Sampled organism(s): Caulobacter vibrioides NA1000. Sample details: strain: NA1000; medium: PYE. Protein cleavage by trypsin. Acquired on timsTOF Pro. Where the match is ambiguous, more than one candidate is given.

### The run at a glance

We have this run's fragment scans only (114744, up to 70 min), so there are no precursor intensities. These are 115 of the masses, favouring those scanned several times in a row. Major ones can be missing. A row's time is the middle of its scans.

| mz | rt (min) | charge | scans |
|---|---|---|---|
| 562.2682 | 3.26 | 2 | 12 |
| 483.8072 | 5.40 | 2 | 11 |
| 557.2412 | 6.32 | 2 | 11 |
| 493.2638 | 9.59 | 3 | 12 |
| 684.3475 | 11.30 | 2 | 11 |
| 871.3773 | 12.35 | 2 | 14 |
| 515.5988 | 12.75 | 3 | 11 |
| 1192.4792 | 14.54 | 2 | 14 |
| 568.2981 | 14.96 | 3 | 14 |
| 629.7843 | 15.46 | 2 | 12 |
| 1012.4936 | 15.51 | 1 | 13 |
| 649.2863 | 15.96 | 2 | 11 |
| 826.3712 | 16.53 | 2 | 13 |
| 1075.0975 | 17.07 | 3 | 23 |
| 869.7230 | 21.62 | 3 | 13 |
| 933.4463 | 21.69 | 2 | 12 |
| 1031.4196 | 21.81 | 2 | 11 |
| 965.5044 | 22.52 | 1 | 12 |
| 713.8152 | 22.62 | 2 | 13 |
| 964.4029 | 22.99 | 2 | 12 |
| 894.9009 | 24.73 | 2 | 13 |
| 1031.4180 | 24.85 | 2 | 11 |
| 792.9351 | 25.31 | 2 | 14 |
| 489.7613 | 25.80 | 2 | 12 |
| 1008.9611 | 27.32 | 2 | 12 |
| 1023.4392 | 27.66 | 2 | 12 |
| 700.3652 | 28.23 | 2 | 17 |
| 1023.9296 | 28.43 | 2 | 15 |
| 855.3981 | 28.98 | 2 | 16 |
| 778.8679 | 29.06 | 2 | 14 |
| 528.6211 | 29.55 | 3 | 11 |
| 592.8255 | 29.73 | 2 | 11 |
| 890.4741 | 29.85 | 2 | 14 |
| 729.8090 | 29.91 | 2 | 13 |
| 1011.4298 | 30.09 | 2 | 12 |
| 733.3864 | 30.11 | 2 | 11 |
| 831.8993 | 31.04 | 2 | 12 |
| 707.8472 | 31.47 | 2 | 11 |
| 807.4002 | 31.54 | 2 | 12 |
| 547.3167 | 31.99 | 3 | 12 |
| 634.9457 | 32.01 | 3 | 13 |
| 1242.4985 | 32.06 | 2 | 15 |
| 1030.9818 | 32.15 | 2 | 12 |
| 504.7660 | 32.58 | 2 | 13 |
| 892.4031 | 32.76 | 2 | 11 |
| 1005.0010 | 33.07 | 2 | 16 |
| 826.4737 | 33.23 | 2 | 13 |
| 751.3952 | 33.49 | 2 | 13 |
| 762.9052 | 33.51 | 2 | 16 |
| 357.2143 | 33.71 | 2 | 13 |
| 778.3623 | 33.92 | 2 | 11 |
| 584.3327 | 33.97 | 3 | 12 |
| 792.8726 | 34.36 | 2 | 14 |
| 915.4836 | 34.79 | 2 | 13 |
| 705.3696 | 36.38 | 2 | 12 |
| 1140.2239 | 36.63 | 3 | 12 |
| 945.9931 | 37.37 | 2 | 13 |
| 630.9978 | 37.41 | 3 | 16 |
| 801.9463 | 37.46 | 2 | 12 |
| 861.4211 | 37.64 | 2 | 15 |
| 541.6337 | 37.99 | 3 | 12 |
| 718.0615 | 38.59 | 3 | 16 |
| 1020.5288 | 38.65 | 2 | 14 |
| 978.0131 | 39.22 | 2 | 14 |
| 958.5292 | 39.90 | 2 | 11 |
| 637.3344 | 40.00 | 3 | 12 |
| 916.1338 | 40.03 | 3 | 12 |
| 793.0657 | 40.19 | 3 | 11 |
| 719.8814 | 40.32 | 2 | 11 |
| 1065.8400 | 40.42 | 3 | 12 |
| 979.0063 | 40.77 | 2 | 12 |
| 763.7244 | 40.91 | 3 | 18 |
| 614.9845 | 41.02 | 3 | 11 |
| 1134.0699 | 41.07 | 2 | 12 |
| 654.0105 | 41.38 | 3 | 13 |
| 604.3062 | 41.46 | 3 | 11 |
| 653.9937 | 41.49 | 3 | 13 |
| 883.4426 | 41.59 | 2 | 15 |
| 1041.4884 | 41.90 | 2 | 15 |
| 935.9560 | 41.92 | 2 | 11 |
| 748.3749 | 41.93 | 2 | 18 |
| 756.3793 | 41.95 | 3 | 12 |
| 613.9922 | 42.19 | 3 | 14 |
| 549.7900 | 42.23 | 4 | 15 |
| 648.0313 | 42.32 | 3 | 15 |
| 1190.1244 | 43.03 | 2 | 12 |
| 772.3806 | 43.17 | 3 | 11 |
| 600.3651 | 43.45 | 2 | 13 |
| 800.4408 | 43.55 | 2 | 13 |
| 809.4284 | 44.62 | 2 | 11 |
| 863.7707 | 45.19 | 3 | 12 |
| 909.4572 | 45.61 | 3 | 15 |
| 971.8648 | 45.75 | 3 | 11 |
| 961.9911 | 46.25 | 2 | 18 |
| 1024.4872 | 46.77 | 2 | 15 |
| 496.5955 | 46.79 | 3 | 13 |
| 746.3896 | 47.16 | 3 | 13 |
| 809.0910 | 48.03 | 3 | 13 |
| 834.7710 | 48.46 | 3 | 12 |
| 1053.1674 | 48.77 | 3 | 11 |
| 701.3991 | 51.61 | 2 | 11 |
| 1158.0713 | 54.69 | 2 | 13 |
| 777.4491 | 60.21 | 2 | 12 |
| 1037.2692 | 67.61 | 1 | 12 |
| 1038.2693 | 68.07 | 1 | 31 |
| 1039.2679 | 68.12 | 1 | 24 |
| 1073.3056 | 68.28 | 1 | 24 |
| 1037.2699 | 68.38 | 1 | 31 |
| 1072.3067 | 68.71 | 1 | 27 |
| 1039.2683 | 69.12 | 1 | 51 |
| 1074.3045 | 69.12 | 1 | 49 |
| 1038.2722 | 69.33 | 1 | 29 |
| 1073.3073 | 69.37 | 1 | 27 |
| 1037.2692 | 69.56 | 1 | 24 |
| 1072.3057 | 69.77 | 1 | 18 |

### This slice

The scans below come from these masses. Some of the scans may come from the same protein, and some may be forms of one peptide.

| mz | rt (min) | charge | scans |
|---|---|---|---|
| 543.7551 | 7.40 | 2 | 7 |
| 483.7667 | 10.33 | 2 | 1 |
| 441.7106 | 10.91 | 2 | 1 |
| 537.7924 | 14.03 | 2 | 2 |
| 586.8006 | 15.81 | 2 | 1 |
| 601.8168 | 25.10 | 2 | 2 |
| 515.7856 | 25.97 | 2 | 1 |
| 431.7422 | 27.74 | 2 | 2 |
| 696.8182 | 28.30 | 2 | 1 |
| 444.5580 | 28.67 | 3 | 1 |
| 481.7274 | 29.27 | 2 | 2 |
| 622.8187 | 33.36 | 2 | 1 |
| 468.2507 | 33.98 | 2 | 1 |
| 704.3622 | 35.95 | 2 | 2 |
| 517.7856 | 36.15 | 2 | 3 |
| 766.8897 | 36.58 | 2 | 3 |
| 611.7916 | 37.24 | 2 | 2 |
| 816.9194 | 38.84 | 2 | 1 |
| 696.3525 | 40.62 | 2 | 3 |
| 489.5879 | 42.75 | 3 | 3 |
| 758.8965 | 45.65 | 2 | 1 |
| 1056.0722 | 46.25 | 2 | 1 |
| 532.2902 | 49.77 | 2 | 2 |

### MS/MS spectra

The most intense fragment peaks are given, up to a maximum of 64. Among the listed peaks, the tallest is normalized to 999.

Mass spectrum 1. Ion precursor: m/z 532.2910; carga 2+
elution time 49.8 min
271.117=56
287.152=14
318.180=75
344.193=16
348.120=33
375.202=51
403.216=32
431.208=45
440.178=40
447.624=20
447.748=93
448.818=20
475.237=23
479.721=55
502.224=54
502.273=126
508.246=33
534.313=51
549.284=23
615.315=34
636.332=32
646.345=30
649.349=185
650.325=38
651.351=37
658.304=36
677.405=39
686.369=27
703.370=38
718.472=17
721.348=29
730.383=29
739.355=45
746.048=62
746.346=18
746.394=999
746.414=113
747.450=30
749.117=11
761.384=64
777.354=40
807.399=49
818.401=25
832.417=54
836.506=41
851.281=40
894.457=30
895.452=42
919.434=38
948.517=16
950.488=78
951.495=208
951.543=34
Fragment matches: 403.216 = y3; 502.273 = y4; 649.349 = y5; 746.394 = y6; 950.488 = y8; 318.180 = b3; 948.517 = b8; 344.193 = int(PFV); 475.237 = int(PFVM)
Top candidate: IGFPFVMRP (near certain)
Source protein: Carbamoyl phosphate synthase large chain (carB, Q9A4D6)

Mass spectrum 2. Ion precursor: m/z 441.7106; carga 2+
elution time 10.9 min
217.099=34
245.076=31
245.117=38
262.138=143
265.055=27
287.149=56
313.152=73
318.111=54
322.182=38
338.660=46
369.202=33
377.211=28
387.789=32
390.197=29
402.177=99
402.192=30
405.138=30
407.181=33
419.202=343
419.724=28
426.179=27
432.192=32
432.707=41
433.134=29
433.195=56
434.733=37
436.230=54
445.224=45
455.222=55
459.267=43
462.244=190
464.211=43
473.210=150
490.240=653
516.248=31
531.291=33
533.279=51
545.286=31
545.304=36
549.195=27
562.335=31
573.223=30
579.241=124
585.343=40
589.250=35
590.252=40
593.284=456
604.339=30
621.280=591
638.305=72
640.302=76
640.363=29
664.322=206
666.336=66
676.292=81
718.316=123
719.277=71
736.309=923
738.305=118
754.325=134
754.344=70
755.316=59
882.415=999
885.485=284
Fragment matches: 262.138 = y2; 464.211 = y4; 579.241 = y5; 419.202 = b3; 490.240 = b4; 621.280 = b5; 736.309 = b6; 245.117 = y2-NH3; 718.316 = y6-NH3; 287.149 = b2-NH3; 402.177 = b3-NH3; 473.210 = b4-NH3; 719.277 = b6-NH3; 462.244 = a4; 593.284 = a5; 432.707 = precursor-H2O++; 433.195 = precursor-NH3++; 882.415 = precursor; 318.111 = int(DAM)
Top candidate: FRDAMDK (near certain)
Source protein: Carbamoyl phosphate synthase large chain (carB, Q9A4D6)

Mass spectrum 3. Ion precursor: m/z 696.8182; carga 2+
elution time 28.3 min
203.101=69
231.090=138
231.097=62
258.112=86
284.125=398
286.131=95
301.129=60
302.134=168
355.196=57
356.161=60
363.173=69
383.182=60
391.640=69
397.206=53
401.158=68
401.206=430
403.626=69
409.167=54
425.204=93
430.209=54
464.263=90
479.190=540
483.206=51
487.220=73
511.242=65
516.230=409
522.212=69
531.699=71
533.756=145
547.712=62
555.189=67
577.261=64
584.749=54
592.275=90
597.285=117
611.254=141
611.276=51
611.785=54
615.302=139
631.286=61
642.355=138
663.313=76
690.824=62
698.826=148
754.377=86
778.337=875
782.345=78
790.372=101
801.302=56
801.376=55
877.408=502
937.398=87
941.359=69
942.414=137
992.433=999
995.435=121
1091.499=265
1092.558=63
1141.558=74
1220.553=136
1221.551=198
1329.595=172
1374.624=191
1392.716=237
Fragment matches: 479.190 = y4; 592.275 = y5; 663.313 = y6; 778.337 = y7; 877.408 = y8; 992.433 = y9; 1091.499 = y10; 1220.553 = y11; 302.134 = b3; 401.206 = b4; 516.230 = b5; 615.302 = b6; 801.376 = b8; 430.209 = y8-H2O++; 284.125 = b3-H2O; 597.285 = b6-H2O; 203.101 = int(TE-CO); 231.097 = int(TE); 1221.551 = y11 isotope
Top candidate: ATEVDVDALC[+57.0215]DGK (near certain)
Source protein: Carbamoyl phosphate synthase large chain (carB, Q9A4D6)

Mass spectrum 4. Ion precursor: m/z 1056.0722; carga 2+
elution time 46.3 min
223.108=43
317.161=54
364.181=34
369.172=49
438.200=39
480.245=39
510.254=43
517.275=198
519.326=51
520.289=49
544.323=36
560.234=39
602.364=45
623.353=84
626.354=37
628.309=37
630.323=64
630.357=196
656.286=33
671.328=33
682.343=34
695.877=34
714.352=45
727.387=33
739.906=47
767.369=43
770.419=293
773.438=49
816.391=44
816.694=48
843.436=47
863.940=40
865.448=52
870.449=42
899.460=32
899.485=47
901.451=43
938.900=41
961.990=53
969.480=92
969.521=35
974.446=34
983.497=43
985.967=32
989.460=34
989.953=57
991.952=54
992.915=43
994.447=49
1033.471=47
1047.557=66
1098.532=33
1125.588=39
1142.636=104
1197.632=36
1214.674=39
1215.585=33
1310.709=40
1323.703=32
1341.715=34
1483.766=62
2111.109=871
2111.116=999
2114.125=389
Fragment matches: 544.323 = y5; 770.419 = y7; 969.521 = y9; 1197.632 = y11; 1310.709 = y12; 517.275 = b4; 630.357 = b5; 1142.636 = b10; 1341.715 = b12; 727.387 = b6-NH3; 1125.588 = b10-NH3; 1323.703 = b12-H2O; 1047.557 = precursor-NH3++
Top candidate: FQQLLNGLN[+0.9840]IAQPENAIAR (long shot) or FQQLLNGLNIAQ[+0.9840]PENAIAR (long shot)
Too few site-determining ions to place the modification firmly.
Source protein: Carbamoyl phosphate synthase large chain (carB, Q9A4D6), if the peptide is right

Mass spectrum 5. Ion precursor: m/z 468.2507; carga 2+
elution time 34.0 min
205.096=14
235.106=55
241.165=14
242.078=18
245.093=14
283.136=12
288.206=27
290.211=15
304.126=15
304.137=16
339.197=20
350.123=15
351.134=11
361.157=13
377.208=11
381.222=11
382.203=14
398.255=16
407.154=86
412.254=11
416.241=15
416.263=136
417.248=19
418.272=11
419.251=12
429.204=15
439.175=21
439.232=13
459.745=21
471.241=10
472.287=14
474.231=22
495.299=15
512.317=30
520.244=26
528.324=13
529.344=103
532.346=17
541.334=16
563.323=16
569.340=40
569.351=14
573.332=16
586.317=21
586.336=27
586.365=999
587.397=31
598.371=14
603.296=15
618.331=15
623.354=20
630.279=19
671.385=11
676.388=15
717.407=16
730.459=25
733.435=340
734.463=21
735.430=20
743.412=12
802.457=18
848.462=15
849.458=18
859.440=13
Fragment matches: 288.206 = y2; 416.263 = y3; 529.344 = y4; 586.365 = y5; 733.435 = y6; 848.462 = y7; 407.154 = b4; 520.244 = b5; 512.317 = y4-NH3; 569.340 = y5-NH3; 630.279 = b6-H2O; 459.745 = precursor-NH3++; 205.096 = int(FG); 412.254 = int(GLQL)
Top candidate: SDFGLQLR (near certain)
Source protein: Small ribosomal subunit protein uS4 (rpsD, B8H053)

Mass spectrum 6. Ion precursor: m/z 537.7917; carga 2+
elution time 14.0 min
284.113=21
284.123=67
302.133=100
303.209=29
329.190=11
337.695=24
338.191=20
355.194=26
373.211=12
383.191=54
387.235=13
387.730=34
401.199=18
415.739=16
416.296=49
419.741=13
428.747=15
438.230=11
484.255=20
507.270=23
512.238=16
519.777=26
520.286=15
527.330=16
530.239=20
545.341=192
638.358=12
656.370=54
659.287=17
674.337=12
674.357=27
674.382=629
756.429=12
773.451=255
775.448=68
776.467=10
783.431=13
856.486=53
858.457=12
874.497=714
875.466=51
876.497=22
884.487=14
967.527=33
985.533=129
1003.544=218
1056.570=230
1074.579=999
Fragment matches: 303.209 = y2; 416.296 = y3; 545.341 = y4; 674.382 = y5; 337.695 = y5++; 773.451 = y6; 387.235 = y6++; 874.497 = y7; 1003.544 = y8; 302.133 = b3; 401.199 = b4; 530.239 = b5; 659.287 = b6; 527.330 = y4-H2O; 656.370 = y5-H2O; 756.429 = y6-NH3; 856.486 = y7-H2O; 428.747 = y7-H2O++; 985.533 = y8-H2O; 284.123 = b3-H2O; 383.191 = b4-H2O; 512.238 = b5-H2O; 373.211 = a4; 1074.579 = precursor
Top candidate: AETVEELKR (near certain)
Source protein: Carbamoyl phosphate synthase large chain (carB, Q9A4D6)

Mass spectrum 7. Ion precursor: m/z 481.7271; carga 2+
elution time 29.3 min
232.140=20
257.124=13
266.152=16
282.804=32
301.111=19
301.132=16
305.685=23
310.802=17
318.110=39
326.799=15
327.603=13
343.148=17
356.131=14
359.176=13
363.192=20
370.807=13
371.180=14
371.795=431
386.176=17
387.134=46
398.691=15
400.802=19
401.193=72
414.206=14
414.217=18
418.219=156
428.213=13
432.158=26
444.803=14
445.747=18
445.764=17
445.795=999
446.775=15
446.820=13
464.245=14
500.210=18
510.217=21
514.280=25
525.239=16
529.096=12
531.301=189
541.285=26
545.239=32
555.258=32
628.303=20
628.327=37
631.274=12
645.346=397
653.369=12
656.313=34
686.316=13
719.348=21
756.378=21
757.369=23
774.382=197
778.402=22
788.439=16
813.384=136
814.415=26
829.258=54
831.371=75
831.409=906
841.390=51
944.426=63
Fragment matches: 232.140 = y2; 418.219 = y3; 531.301 = y4; 266.152 = y4++; 645.346 = y5; 774.382 = y6; 831.409 = y7; 318.110 = b3; 432.158 = b4; 545.239 = b5; 401.193 = y3-NH3; 514.280 = y4-NH3; 756.378 = y6-H2O; 301.111 = int(GEN)
Top candidate: MGENLWGR (near certain)
Source protein: Small ribosomal subunit protein uS4 (rpsD, B8H053)

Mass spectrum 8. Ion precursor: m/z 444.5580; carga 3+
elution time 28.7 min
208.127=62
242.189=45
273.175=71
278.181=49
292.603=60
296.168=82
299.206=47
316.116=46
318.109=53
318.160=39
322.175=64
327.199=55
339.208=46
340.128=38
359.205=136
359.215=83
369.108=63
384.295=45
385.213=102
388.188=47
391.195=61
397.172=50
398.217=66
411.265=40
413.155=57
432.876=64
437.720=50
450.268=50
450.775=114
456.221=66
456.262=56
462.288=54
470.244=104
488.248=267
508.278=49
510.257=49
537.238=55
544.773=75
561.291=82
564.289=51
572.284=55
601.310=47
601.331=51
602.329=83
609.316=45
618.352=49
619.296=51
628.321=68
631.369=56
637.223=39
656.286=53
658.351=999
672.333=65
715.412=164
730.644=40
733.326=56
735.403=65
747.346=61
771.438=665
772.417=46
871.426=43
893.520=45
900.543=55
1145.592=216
Fragment matches: 359.205 = y3; 488.248 = y4; 601.331 = y5; 658.351 = y6; 771.438 = y7; 450.268 = y8++; 1145.592 = y10; 318.109 = b3; 470.244 = y4-H2O; 564.289 = y10-H2O++; 299.206 = int(KLG)
Top candidate: DAMDKLGLESPR (near certain)
Source protein: Carbamoyl phosphate synthase large chain (carB, Q9A4D6)

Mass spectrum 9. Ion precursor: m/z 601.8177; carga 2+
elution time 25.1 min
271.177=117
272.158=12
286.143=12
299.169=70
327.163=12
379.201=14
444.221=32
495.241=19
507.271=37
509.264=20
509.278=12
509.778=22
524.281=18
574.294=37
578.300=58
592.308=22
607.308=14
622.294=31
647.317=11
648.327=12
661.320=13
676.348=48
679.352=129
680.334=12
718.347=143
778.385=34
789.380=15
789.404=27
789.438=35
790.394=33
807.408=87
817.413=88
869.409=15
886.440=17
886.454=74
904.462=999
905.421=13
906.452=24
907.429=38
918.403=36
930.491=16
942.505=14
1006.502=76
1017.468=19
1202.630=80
Fragment matches: 507.271 = y4; 578.300 = y5; 679.352 = y6; 807.408 = y7; 904.462 = y8; 509.278 = y9++; 299.169 = b4; 524.281 = b6; 789.404 = y7-H2O; 790.394 = y7-NH3; 886.454 = y8-H2O; 444.221 = y8-NH3++; 607.308 = b7-H2O; 271.177 = a4; 1202.630 = precursor; 327.163 = int(PQT)
Top candidate: AGGLPQTAQGFR (near certain)
Source protein: Carbamoyl phosphate synthase large chain (carB, Q9A4D6)
Apparently also in the isolation window: TGLIVGSGGPSTR, charge 2, m/z 601.33; its peaks: 272.158 = b3; 574.294 = y6; 661.320 = y7; 718.347 = y8; 817.413 = y9

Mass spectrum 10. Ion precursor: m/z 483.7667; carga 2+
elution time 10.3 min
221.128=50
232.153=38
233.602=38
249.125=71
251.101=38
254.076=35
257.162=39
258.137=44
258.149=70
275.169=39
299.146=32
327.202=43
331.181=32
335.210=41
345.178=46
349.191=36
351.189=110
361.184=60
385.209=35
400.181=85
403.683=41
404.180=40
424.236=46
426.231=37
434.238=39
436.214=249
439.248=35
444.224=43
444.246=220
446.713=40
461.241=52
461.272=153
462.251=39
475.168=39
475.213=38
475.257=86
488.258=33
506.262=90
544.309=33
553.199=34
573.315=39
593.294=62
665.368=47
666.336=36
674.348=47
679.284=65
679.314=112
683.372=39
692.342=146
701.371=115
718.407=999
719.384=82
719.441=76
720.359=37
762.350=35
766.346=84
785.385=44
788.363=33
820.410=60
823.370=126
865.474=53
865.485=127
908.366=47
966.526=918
Fragment matches: 275.169 = y2; 461.272 = y4; 718.407 = y6; 865.474 = y7; 249.125 = b2; 506.262 = b4; 593.294 = b5; 820.410 = b7; 257.162 = y2-H2O; 258.149 = y2-NH3; 444.246 = y4-NH3; 701.371 = y6-NH3; 351.189 = y6-NH3++; 424.236 = y7-H2O++; 488.258 = b4-H2O; 674.348 = b6-H2O; 221.128 = a2; 475.257 = precursor-NH3++; 966.526 = precursor; 345.178 = int(KES)
Top candidate: TFKESVQK (near certain)
Source protein: Carbamoyl phosphate synthase large chain (carB, Q9A4D6)

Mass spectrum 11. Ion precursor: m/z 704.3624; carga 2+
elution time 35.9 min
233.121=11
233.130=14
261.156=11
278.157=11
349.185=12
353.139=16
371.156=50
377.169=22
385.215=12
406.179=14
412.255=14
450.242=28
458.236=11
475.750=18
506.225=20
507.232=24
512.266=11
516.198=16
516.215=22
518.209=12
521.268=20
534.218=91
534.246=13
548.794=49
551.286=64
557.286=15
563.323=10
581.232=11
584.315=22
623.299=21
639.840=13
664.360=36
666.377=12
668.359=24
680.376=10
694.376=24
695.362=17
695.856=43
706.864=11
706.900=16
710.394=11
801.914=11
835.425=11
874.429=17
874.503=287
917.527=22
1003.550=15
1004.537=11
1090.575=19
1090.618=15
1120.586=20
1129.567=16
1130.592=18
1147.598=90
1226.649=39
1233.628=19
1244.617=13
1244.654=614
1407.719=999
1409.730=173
Fragment matches: 278.157 = y2; 349.185 = y3; 450.242 = y4; 551.286 = y5; 664.360 = y6; 874.503 = y8; 1003.550 = y9; 1090.575 = y10; 1147.598 = y11; 1244.654 = y12; 534.218 = b5; 1130.592 = b11; 1226.649 = y12-H2O; 516.215 = b5-H2O; 233.130 = a2; 506.225 = a5; 695.362 = precursor-H2O++; 695.856 = precursor-NH3++; 1407.719 = precursor; 371.156 = int(PGSE)
Top candidate: YPGSEPLLTTAMK (near certain)
Source protein: Carbamoyl phosphate synthase large chain (carB, Q9A4D6)

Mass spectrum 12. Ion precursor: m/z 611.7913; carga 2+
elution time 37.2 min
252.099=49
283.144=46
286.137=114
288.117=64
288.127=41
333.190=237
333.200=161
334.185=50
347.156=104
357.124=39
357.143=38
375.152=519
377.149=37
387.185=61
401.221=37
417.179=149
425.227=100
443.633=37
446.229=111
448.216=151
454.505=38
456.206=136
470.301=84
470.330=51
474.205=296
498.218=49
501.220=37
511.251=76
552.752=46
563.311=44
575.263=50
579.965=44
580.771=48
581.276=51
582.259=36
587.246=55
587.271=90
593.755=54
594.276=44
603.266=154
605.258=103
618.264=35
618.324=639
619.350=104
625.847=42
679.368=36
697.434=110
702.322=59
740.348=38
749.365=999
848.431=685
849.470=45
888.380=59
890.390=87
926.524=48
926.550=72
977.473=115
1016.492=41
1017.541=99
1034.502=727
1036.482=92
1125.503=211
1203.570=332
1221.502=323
Fragment matches: 333.190 = y2; 448.216 = y3; 618.324 = y5; 749.365 = y6; 848.431 = y7; 977.473 = y8; 1034.502 = y9; 375.152 = b4; 605.258 = b6; 890.390 = b9; 1016.492 = y9-H2O; 357.143 = b4-H2O; 456.206 = b5-H2O; 587.246 = b6-H2O; 347.156 = a4; 286.137 = int(GEV); 288.117 = int(TGE); 387.185 = int(TGEV); 401.221 = int(VMGL); 417.179 = int(GEVM)
Top candidate: STGEVMGLDWK (near certain)
Source protein: Carbamoyl phosphate synthase large chain (carB, Q9A4D6)

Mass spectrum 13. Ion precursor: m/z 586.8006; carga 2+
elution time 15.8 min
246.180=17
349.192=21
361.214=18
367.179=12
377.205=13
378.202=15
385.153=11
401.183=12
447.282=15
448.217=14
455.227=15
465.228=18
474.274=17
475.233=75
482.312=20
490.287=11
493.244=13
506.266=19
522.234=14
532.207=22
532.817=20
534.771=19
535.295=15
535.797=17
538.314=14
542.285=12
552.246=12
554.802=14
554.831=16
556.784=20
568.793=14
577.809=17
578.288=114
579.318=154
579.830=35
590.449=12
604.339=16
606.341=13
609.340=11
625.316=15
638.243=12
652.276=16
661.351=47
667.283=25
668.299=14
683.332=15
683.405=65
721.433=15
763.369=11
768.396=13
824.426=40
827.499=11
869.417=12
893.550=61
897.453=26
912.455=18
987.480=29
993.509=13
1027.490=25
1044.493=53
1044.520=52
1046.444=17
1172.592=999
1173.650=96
Fragment matches: 377.205 = y3; 490.287 = y4; 604.339 = y5; 661.351 = y6; 824.426 = y7; 987.480 = y8; 1044.493 = y9; 349.192 = b3; 897.453 = b8; 1027.490 = y9-NH3; 552.246 = b5-NH3; 578.288 = precursor-NH3++; 1172.592 = precursor
Top candidate: KGYYGNLTEK (near certain)
Source protein: Small ribosomal subunit protein uS4 (rpsD, B8H053)

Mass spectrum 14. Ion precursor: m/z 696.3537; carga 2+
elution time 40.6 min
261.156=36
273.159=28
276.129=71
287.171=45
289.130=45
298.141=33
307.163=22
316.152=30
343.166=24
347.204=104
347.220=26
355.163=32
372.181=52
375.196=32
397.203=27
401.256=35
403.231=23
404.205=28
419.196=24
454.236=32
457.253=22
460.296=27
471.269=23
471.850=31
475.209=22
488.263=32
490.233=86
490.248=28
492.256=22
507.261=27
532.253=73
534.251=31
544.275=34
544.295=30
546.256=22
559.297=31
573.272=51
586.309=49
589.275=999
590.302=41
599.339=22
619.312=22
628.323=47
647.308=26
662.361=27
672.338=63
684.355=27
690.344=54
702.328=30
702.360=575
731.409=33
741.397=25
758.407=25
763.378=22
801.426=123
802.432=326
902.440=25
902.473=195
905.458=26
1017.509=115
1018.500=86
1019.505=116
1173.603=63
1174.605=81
Fragment matches: 532.253 = y4; 589.275 = y5; 702.360 = y6; 801.426 = y7; 902.473 = y8; 1017.509 = y9; 1173.603 = y11; 276.129 = b3; 375.196 = b4; 490.233 = b5; 690.344 = b7; 289.130 = y2-NH3; 684.355 = y6-H2O; 343.166 = y6-NH3++; 573.272 = b6-H2O; 672.338 = b7-H2O; 347.204 = a4; 1174.605 = y11 isotope
Top candidate: FAGVDTVLGPEMR (near certain)
Source protein: Carbamoyl phosphate synthase large chain (carB, Q9A4D6)

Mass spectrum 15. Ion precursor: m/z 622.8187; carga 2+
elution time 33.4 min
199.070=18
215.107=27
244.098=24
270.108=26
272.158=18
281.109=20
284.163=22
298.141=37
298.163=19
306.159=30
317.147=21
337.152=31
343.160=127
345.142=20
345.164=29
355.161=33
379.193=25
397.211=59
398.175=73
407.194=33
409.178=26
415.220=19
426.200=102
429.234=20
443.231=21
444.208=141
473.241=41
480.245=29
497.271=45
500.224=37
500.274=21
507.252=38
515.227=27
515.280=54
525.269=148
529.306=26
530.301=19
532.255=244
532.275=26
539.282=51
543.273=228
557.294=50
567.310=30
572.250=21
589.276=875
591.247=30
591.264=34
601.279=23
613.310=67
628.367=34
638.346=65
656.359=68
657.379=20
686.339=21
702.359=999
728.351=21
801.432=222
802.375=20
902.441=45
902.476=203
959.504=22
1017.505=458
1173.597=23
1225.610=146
Compared with scan 14, the neutral mass is about 147.07 Da lighter. Recurring here: that scan's y4, y5, y6, y7, y8, y9 and y11. Shifted by that mass: scan 14's b5 to 343.160 (b4 here), b7 to 543.273 (b6 here).
Fragment matches: 306.159 = y2; 532.255 = y4; 589.276 = y5; 702.359 = y6; 801.432 = y7; 902.476 = y8; 1017.505 = y9; 1173.597 = y11; 343.160 = b4; 444.208 = b5; 543.273 = b6; 656.359 = b7; 515.227 = y4-NH3; 572.250 = y5-NH3; 443.231 = y8-NH3++; 426.200 = b5-H2O; 525.269 = b6-H2O; 638.346 = b7-H2O; 515.280 = a6; 628.367 = a7; 397.211 = int(LGPE); 415.220 = int(VDTV); 429.234 = int(DTVL)
Top candidate: AGVDTVLGPEMR (near certain)
Source protein: Carbamoyl phosphate synthase large chain (carB, Q9A4D6)

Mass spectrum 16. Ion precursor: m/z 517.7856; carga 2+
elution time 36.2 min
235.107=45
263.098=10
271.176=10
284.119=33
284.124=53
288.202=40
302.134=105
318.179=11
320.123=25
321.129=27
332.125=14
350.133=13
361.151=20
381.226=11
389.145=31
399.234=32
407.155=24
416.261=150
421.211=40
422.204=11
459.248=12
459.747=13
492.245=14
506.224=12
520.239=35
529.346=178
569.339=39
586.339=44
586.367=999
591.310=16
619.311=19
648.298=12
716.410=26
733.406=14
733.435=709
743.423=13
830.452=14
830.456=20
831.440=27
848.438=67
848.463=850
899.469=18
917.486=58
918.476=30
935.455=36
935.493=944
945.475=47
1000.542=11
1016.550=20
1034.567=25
Compared with scan 5, the neutral mass is about 99.07 Da heavier. The peaks in common include scan 5's y2, y3, y4, y5, y6 and y7. Moved by the same mass: that scan's b4 to 506.224 (b5 here), b5 to 619.311 (b6 here).
Fragment matches: 288.202 = y2; 416.261 = y3; 529.346 = y4; 586.367 = y5; 733.435 = y6; 848.463 = y7; 935.493 = y8; 302.134 = b3; 506.224 = b5; 619.311 = b6; 271.176 = y2-NH3; 399.234 = y3-NH3; 569.339 = y5-NH3; 716.410 = y6-NH3; 830.452 = y7-H2O; 831.440 = y7-NH3; 917.486 = y8-H2O; 918.476 = y8-NH3; 459.248 = y8-H2O++; 284.124 = b3-H2O; 591.310 = a6; 1034.567 = precursor; 318.179 = int(FGL); 320.123 = int(DFG); 332.125 = int(SDF-H2O); 350.133 = int(SDF); 407.155 = int(SDFG); 459.747 = y8-H2O++ isotope
Top candidate: VSDFGLQLR (near certain)
Source protein: Small ribosomal subunit protein uS4 (rpsD, B8H053)

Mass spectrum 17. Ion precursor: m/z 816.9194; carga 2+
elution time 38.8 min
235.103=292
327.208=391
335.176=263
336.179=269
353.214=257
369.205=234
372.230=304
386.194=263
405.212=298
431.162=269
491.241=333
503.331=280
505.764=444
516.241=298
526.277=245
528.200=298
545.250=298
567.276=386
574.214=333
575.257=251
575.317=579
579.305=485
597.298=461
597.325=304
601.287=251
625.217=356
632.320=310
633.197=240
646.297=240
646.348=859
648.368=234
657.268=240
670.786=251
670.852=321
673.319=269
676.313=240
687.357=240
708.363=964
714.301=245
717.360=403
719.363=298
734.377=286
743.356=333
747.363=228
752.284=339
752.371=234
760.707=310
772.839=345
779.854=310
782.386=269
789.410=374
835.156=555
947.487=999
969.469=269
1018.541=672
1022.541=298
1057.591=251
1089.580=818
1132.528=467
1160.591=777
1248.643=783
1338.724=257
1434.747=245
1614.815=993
Fragment matches: 405.212 = y3; 575.317 = y5; 646.348 = y6; 947.487 = y9; 1018.541 = y10; 1089.580 = y11; 1160.591 = y12; 743.356 = b9; 708.363 = y15-NH3++; 597.298 = b7-H2O; 969.469 = b11-H2O
Top candidate: VTQGSAAAGMIAGLTER (near certain)
Source protein: Major facilitator superfamily transporter (CCNA_03831, A0A0H3CDB1)

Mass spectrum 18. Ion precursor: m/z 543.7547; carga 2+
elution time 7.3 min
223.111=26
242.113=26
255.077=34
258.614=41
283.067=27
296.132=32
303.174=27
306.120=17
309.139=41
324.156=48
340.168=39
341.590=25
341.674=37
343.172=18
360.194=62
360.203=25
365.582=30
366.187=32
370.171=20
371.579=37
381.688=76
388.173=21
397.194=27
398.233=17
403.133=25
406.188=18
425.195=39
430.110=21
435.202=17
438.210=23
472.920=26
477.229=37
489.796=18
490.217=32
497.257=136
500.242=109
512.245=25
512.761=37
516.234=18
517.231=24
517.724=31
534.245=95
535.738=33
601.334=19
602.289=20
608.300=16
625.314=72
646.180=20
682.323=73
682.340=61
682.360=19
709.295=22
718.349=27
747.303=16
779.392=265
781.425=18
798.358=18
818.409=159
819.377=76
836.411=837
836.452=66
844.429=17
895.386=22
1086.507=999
Fragment matches: 303.174 = y2; 360.203 = y3; 497.257 = y4; 625.314 = y5; 682.340 = y6; 341.674 = y6++; 779.392 = y7; 836.411 = y8; 500.242 = y9++; 343.172 = y3-NH3; 608.300 = y5-NH3; 381.688 = y7-NH3++; 819.377 = y8-NH3; 709.295 = b7-H2O; 895.386 = b9-NH3; 223.111 = a2; 1086.507 = precursor
Top candidate: SYGPGQHGQR (near certain)
Source protein: Small ribosomal subunit protein uS4 (rpsD, B8H053)

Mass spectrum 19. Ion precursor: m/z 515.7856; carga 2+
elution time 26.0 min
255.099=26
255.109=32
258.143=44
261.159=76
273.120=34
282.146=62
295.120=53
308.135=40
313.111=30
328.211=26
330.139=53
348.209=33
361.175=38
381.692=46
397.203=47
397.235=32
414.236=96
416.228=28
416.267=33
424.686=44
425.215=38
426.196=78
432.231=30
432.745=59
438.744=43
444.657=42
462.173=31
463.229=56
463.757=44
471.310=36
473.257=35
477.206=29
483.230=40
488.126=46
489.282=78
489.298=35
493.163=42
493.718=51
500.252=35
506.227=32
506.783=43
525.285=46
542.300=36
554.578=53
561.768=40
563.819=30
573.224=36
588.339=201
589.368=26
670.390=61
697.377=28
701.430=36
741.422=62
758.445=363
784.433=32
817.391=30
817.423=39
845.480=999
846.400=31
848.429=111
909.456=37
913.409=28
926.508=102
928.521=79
Fragment matches: 489.282 = y4; 588.339 = y5; 701.430 = y6; 758.445 = y7; 845.480 = y8; 273.120 = b3; 330.139 = b4; 542.300 = b6; 741.422 = y7-NH3; 414.236 = y8-H2O++; 255.109 = b3-H2O; 313.111 = b4-NH3; 425.215 = b5-H2O; 426.196 = b5-NH3; 506.783 = precursor-H2O++; 258.143 = int(SGL)
Top candidate: NASGLVNLSR (near certain)
Source protein: Major facilitator superfamily transporter (CCNA_03831, A0A0H3CDB1)

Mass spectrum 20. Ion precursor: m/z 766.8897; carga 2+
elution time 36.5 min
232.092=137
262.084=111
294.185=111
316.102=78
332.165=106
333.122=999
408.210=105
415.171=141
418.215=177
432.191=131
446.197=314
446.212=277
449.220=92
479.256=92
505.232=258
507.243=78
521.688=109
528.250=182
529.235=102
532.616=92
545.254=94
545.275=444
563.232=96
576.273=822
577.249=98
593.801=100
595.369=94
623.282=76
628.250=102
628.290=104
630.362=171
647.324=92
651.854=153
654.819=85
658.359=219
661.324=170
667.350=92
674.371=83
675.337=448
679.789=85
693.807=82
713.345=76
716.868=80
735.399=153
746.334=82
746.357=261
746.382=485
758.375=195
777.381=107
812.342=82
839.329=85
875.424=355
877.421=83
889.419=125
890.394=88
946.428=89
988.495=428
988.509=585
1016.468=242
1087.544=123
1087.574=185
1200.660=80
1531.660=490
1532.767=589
Fragment matches: 505.232 = y4; 576.273 = y5; 675.337 = y6; 746.382 = y7; 875.424 = y8; 988.509 = y9; 1087.574 = y10; 1200.660 = y11; 262.084 = b2; 333.122 = b3; 446.212 = b4; 545.275 = b5; 658.359 = b6; 316.102 = b3-NH3; 528.250 = b5-NH3; 418.215 = a4; 630.362 = a6; 758.375 = precursor-NH3++; 1532.767 = precursor; 332.165 = int(M[+15.9949]AL)
Top candidate: NM[+15.9949]ALVLEAVASNER (near certain)
Source protein: Small ribosomal subunit protein uS4 (rpsD, B8H053)

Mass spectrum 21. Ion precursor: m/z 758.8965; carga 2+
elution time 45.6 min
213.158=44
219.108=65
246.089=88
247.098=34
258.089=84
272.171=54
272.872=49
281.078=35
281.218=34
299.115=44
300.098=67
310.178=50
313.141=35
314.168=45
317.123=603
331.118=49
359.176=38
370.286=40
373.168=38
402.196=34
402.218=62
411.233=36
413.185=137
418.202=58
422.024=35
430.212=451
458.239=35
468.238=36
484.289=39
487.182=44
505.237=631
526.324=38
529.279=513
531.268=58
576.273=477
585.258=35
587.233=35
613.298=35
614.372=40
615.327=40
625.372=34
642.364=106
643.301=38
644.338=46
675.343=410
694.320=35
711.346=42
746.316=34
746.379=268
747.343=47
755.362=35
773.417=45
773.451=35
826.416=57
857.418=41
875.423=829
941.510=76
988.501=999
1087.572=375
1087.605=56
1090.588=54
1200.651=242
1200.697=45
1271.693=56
Relative to scan 20, this peptide measures about 15.99 Da lighter. Recurring here: that scan's y4, y5, y6, y7, y8, y9, y10 and y11. Moved by the same mass: scan 20's b5 to 529.279, b6 to 642.364.
Fragment matches: 418.202 = y3; 505.237 = y4; 576.273 = y5; 675.343 = y6; 746.379 = y7; 875.423 = y8; 988.501 = y9; 1087.572 = y10; 1200.651 = y11; 1271.693 = y12; 246.089 = b2; 317.123 = b3; 430.212 = b4; 529.279 = b5; 642.364 = b6; 941.510 = b9; 857.418 = y8-H2O; 299.115 = b3-H2O; 300.098 = b3-NH3; 413.185 = b4-NH3; 402.218 = a4; 614.372 = a6; 213.158 = int(LV); 314.168 = int(LEA)
Top candidate: NMALVLEAVASNER (near certain)
Source protein: Small ribosomal subunit protein uS4 (rpsD, B8H053)

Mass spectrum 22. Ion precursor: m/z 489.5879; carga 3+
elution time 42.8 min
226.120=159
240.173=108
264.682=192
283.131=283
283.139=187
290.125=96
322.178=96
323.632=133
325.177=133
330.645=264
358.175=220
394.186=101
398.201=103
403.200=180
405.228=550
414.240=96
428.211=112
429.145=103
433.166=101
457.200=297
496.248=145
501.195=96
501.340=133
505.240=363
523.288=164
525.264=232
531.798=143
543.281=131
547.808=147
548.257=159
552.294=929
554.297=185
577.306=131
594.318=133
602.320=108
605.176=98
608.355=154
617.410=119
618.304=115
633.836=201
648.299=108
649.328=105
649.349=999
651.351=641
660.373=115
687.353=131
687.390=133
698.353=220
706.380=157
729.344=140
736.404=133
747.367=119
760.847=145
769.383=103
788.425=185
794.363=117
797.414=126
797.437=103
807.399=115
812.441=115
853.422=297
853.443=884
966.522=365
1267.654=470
Fragment matches: 405.228 = y3; 552.294 = y4; 649.349 = y5; 325.177 = y5++; 853.443 = y7; 966.522 = y8; 547.808 = y9++; 633.836 = y11++; 698.353 = y12++
Top candidate: AEGDKIGFPFVMR (near certain)
Source protein: Carbamoyl phosphate synthase large chain (carB, Q9A4D6)

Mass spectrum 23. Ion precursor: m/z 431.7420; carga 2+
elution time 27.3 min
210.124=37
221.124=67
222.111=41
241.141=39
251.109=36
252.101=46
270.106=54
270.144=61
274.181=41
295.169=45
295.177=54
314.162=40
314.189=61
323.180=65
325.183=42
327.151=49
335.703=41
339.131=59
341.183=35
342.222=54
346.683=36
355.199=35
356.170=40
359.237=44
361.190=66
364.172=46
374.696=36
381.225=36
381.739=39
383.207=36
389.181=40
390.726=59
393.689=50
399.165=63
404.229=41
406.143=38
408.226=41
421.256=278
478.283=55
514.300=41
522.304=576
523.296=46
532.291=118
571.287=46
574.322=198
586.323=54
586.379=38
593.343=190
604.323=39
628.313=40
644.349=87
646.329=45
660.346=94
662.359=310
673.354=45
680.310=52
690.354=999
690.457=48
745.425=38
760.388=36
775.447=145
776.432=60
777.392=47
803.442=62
Fragment matches: 421.256 = y3; 522.304 = y4; 593.343 = y5; 662.359 = y6; 775.447 = y7; 270.144 = b3; 341.183 = b4; 404.229 = y3-NH3; 644.349 = y6-H2O; 571.287 = b6-H2O; 355.199 = int(LS[-18.0106]AT); 389.181 = int(S[-18.0106]ATF)
Top candidate: SLS[-18.0106]ATFVR (very likely)
Source protein: Small ribosomal subunit protein uS4 (rpsD, B8H053)

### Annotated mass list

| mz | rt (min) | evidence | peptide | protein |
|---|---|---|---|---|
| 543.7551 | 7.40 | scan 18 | SYGPGQHGQR | rpsD |
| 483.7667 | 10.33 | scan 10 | TFKESVQK | carB |
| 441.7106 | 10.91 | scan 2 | FRDAMDK | carB |
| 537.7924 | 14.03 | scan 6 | AETVEELKR | carB |
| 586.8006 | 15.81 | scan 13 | KGYYGNLTEK | rpsD |
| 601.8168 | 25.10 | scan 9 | AGGLPQTAQGFR | carB |
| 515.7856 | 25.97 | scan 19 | NASGLVNLSR | Major facilitator superfamily transporter (A0A0H3CDB1) |
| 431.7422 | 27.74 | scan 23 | SLS[-18.0106]ATFVR | rpsD |
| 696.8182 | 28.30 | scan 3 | ATEVDVDALC[+57.0215]DGK | carB |
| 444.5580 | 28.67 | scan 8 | DAMDKLGLESPR | carB |
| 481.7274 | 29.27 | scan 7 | MGENLWGR | rpsD |
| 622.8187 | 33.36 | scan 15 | AGVDTVLGPEMR | carB |
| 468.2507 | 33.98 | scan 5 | SDFGLQLR | rpsD |
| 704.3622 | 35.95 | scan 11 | YPGSEPLLTTAMK | carB |
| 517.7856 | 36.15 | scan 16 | VSDFGLQLR | rpsD |
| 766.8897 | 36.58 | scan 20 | NM[+15.9949]ALVLEAVASNER | rpsD |
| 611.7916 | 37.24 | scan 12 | STGEVMGLDWK | carB |
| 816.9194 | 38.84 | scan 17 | VTQGSAAAGMIAGLTER | Major facilitator superfamily transporter (A0A0H3CDB1) |
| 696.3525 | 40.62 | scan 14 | FAGVDTVLGPEMR | carB |
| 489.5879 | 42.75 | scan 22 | AEGDKIGFPFVMR | carB |
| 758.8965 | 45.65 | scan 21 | NMALVLEAVASNER | rpsD |
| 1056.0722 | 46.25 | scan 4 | FQQLLNGLN[+0.9840]IAQPENAIAR (only a guess) | carB, if the peptide is right |
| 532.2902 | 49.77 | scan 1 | IGFPFVMRP | carB |

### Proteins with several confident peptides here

- Scans 1, 2, 3, 6, 8, 9, 10, 11, 12, 14, 15 and 22: 12 peptides of Carbamoyl phosphate synthase large chain (carB, Q9A4D6). These scans cover residues 132-145, 367-379, 390-397, 481-492, 715-728, 771-783, 815-823 and 916-939 of its 1099 residues. Scan 4 may belong here too.
- Scans 5, 7, 13, 16, 18, 20, 21 and 23: 7 peptides of Small ribosomal subunit protein uS4 (rpsD, B8H053). These scans cover residues 15-22, 31-40, 45-53, 59-68, 149-162 and 174-181 of its 205 residues.
- Scans 17 and 19: 2 peptides of Major facilitator superfamily transporter (CCNA_03831, A0A0H3CDB1). These scans cover residues 413-422 and 452-468 of its 533 residues.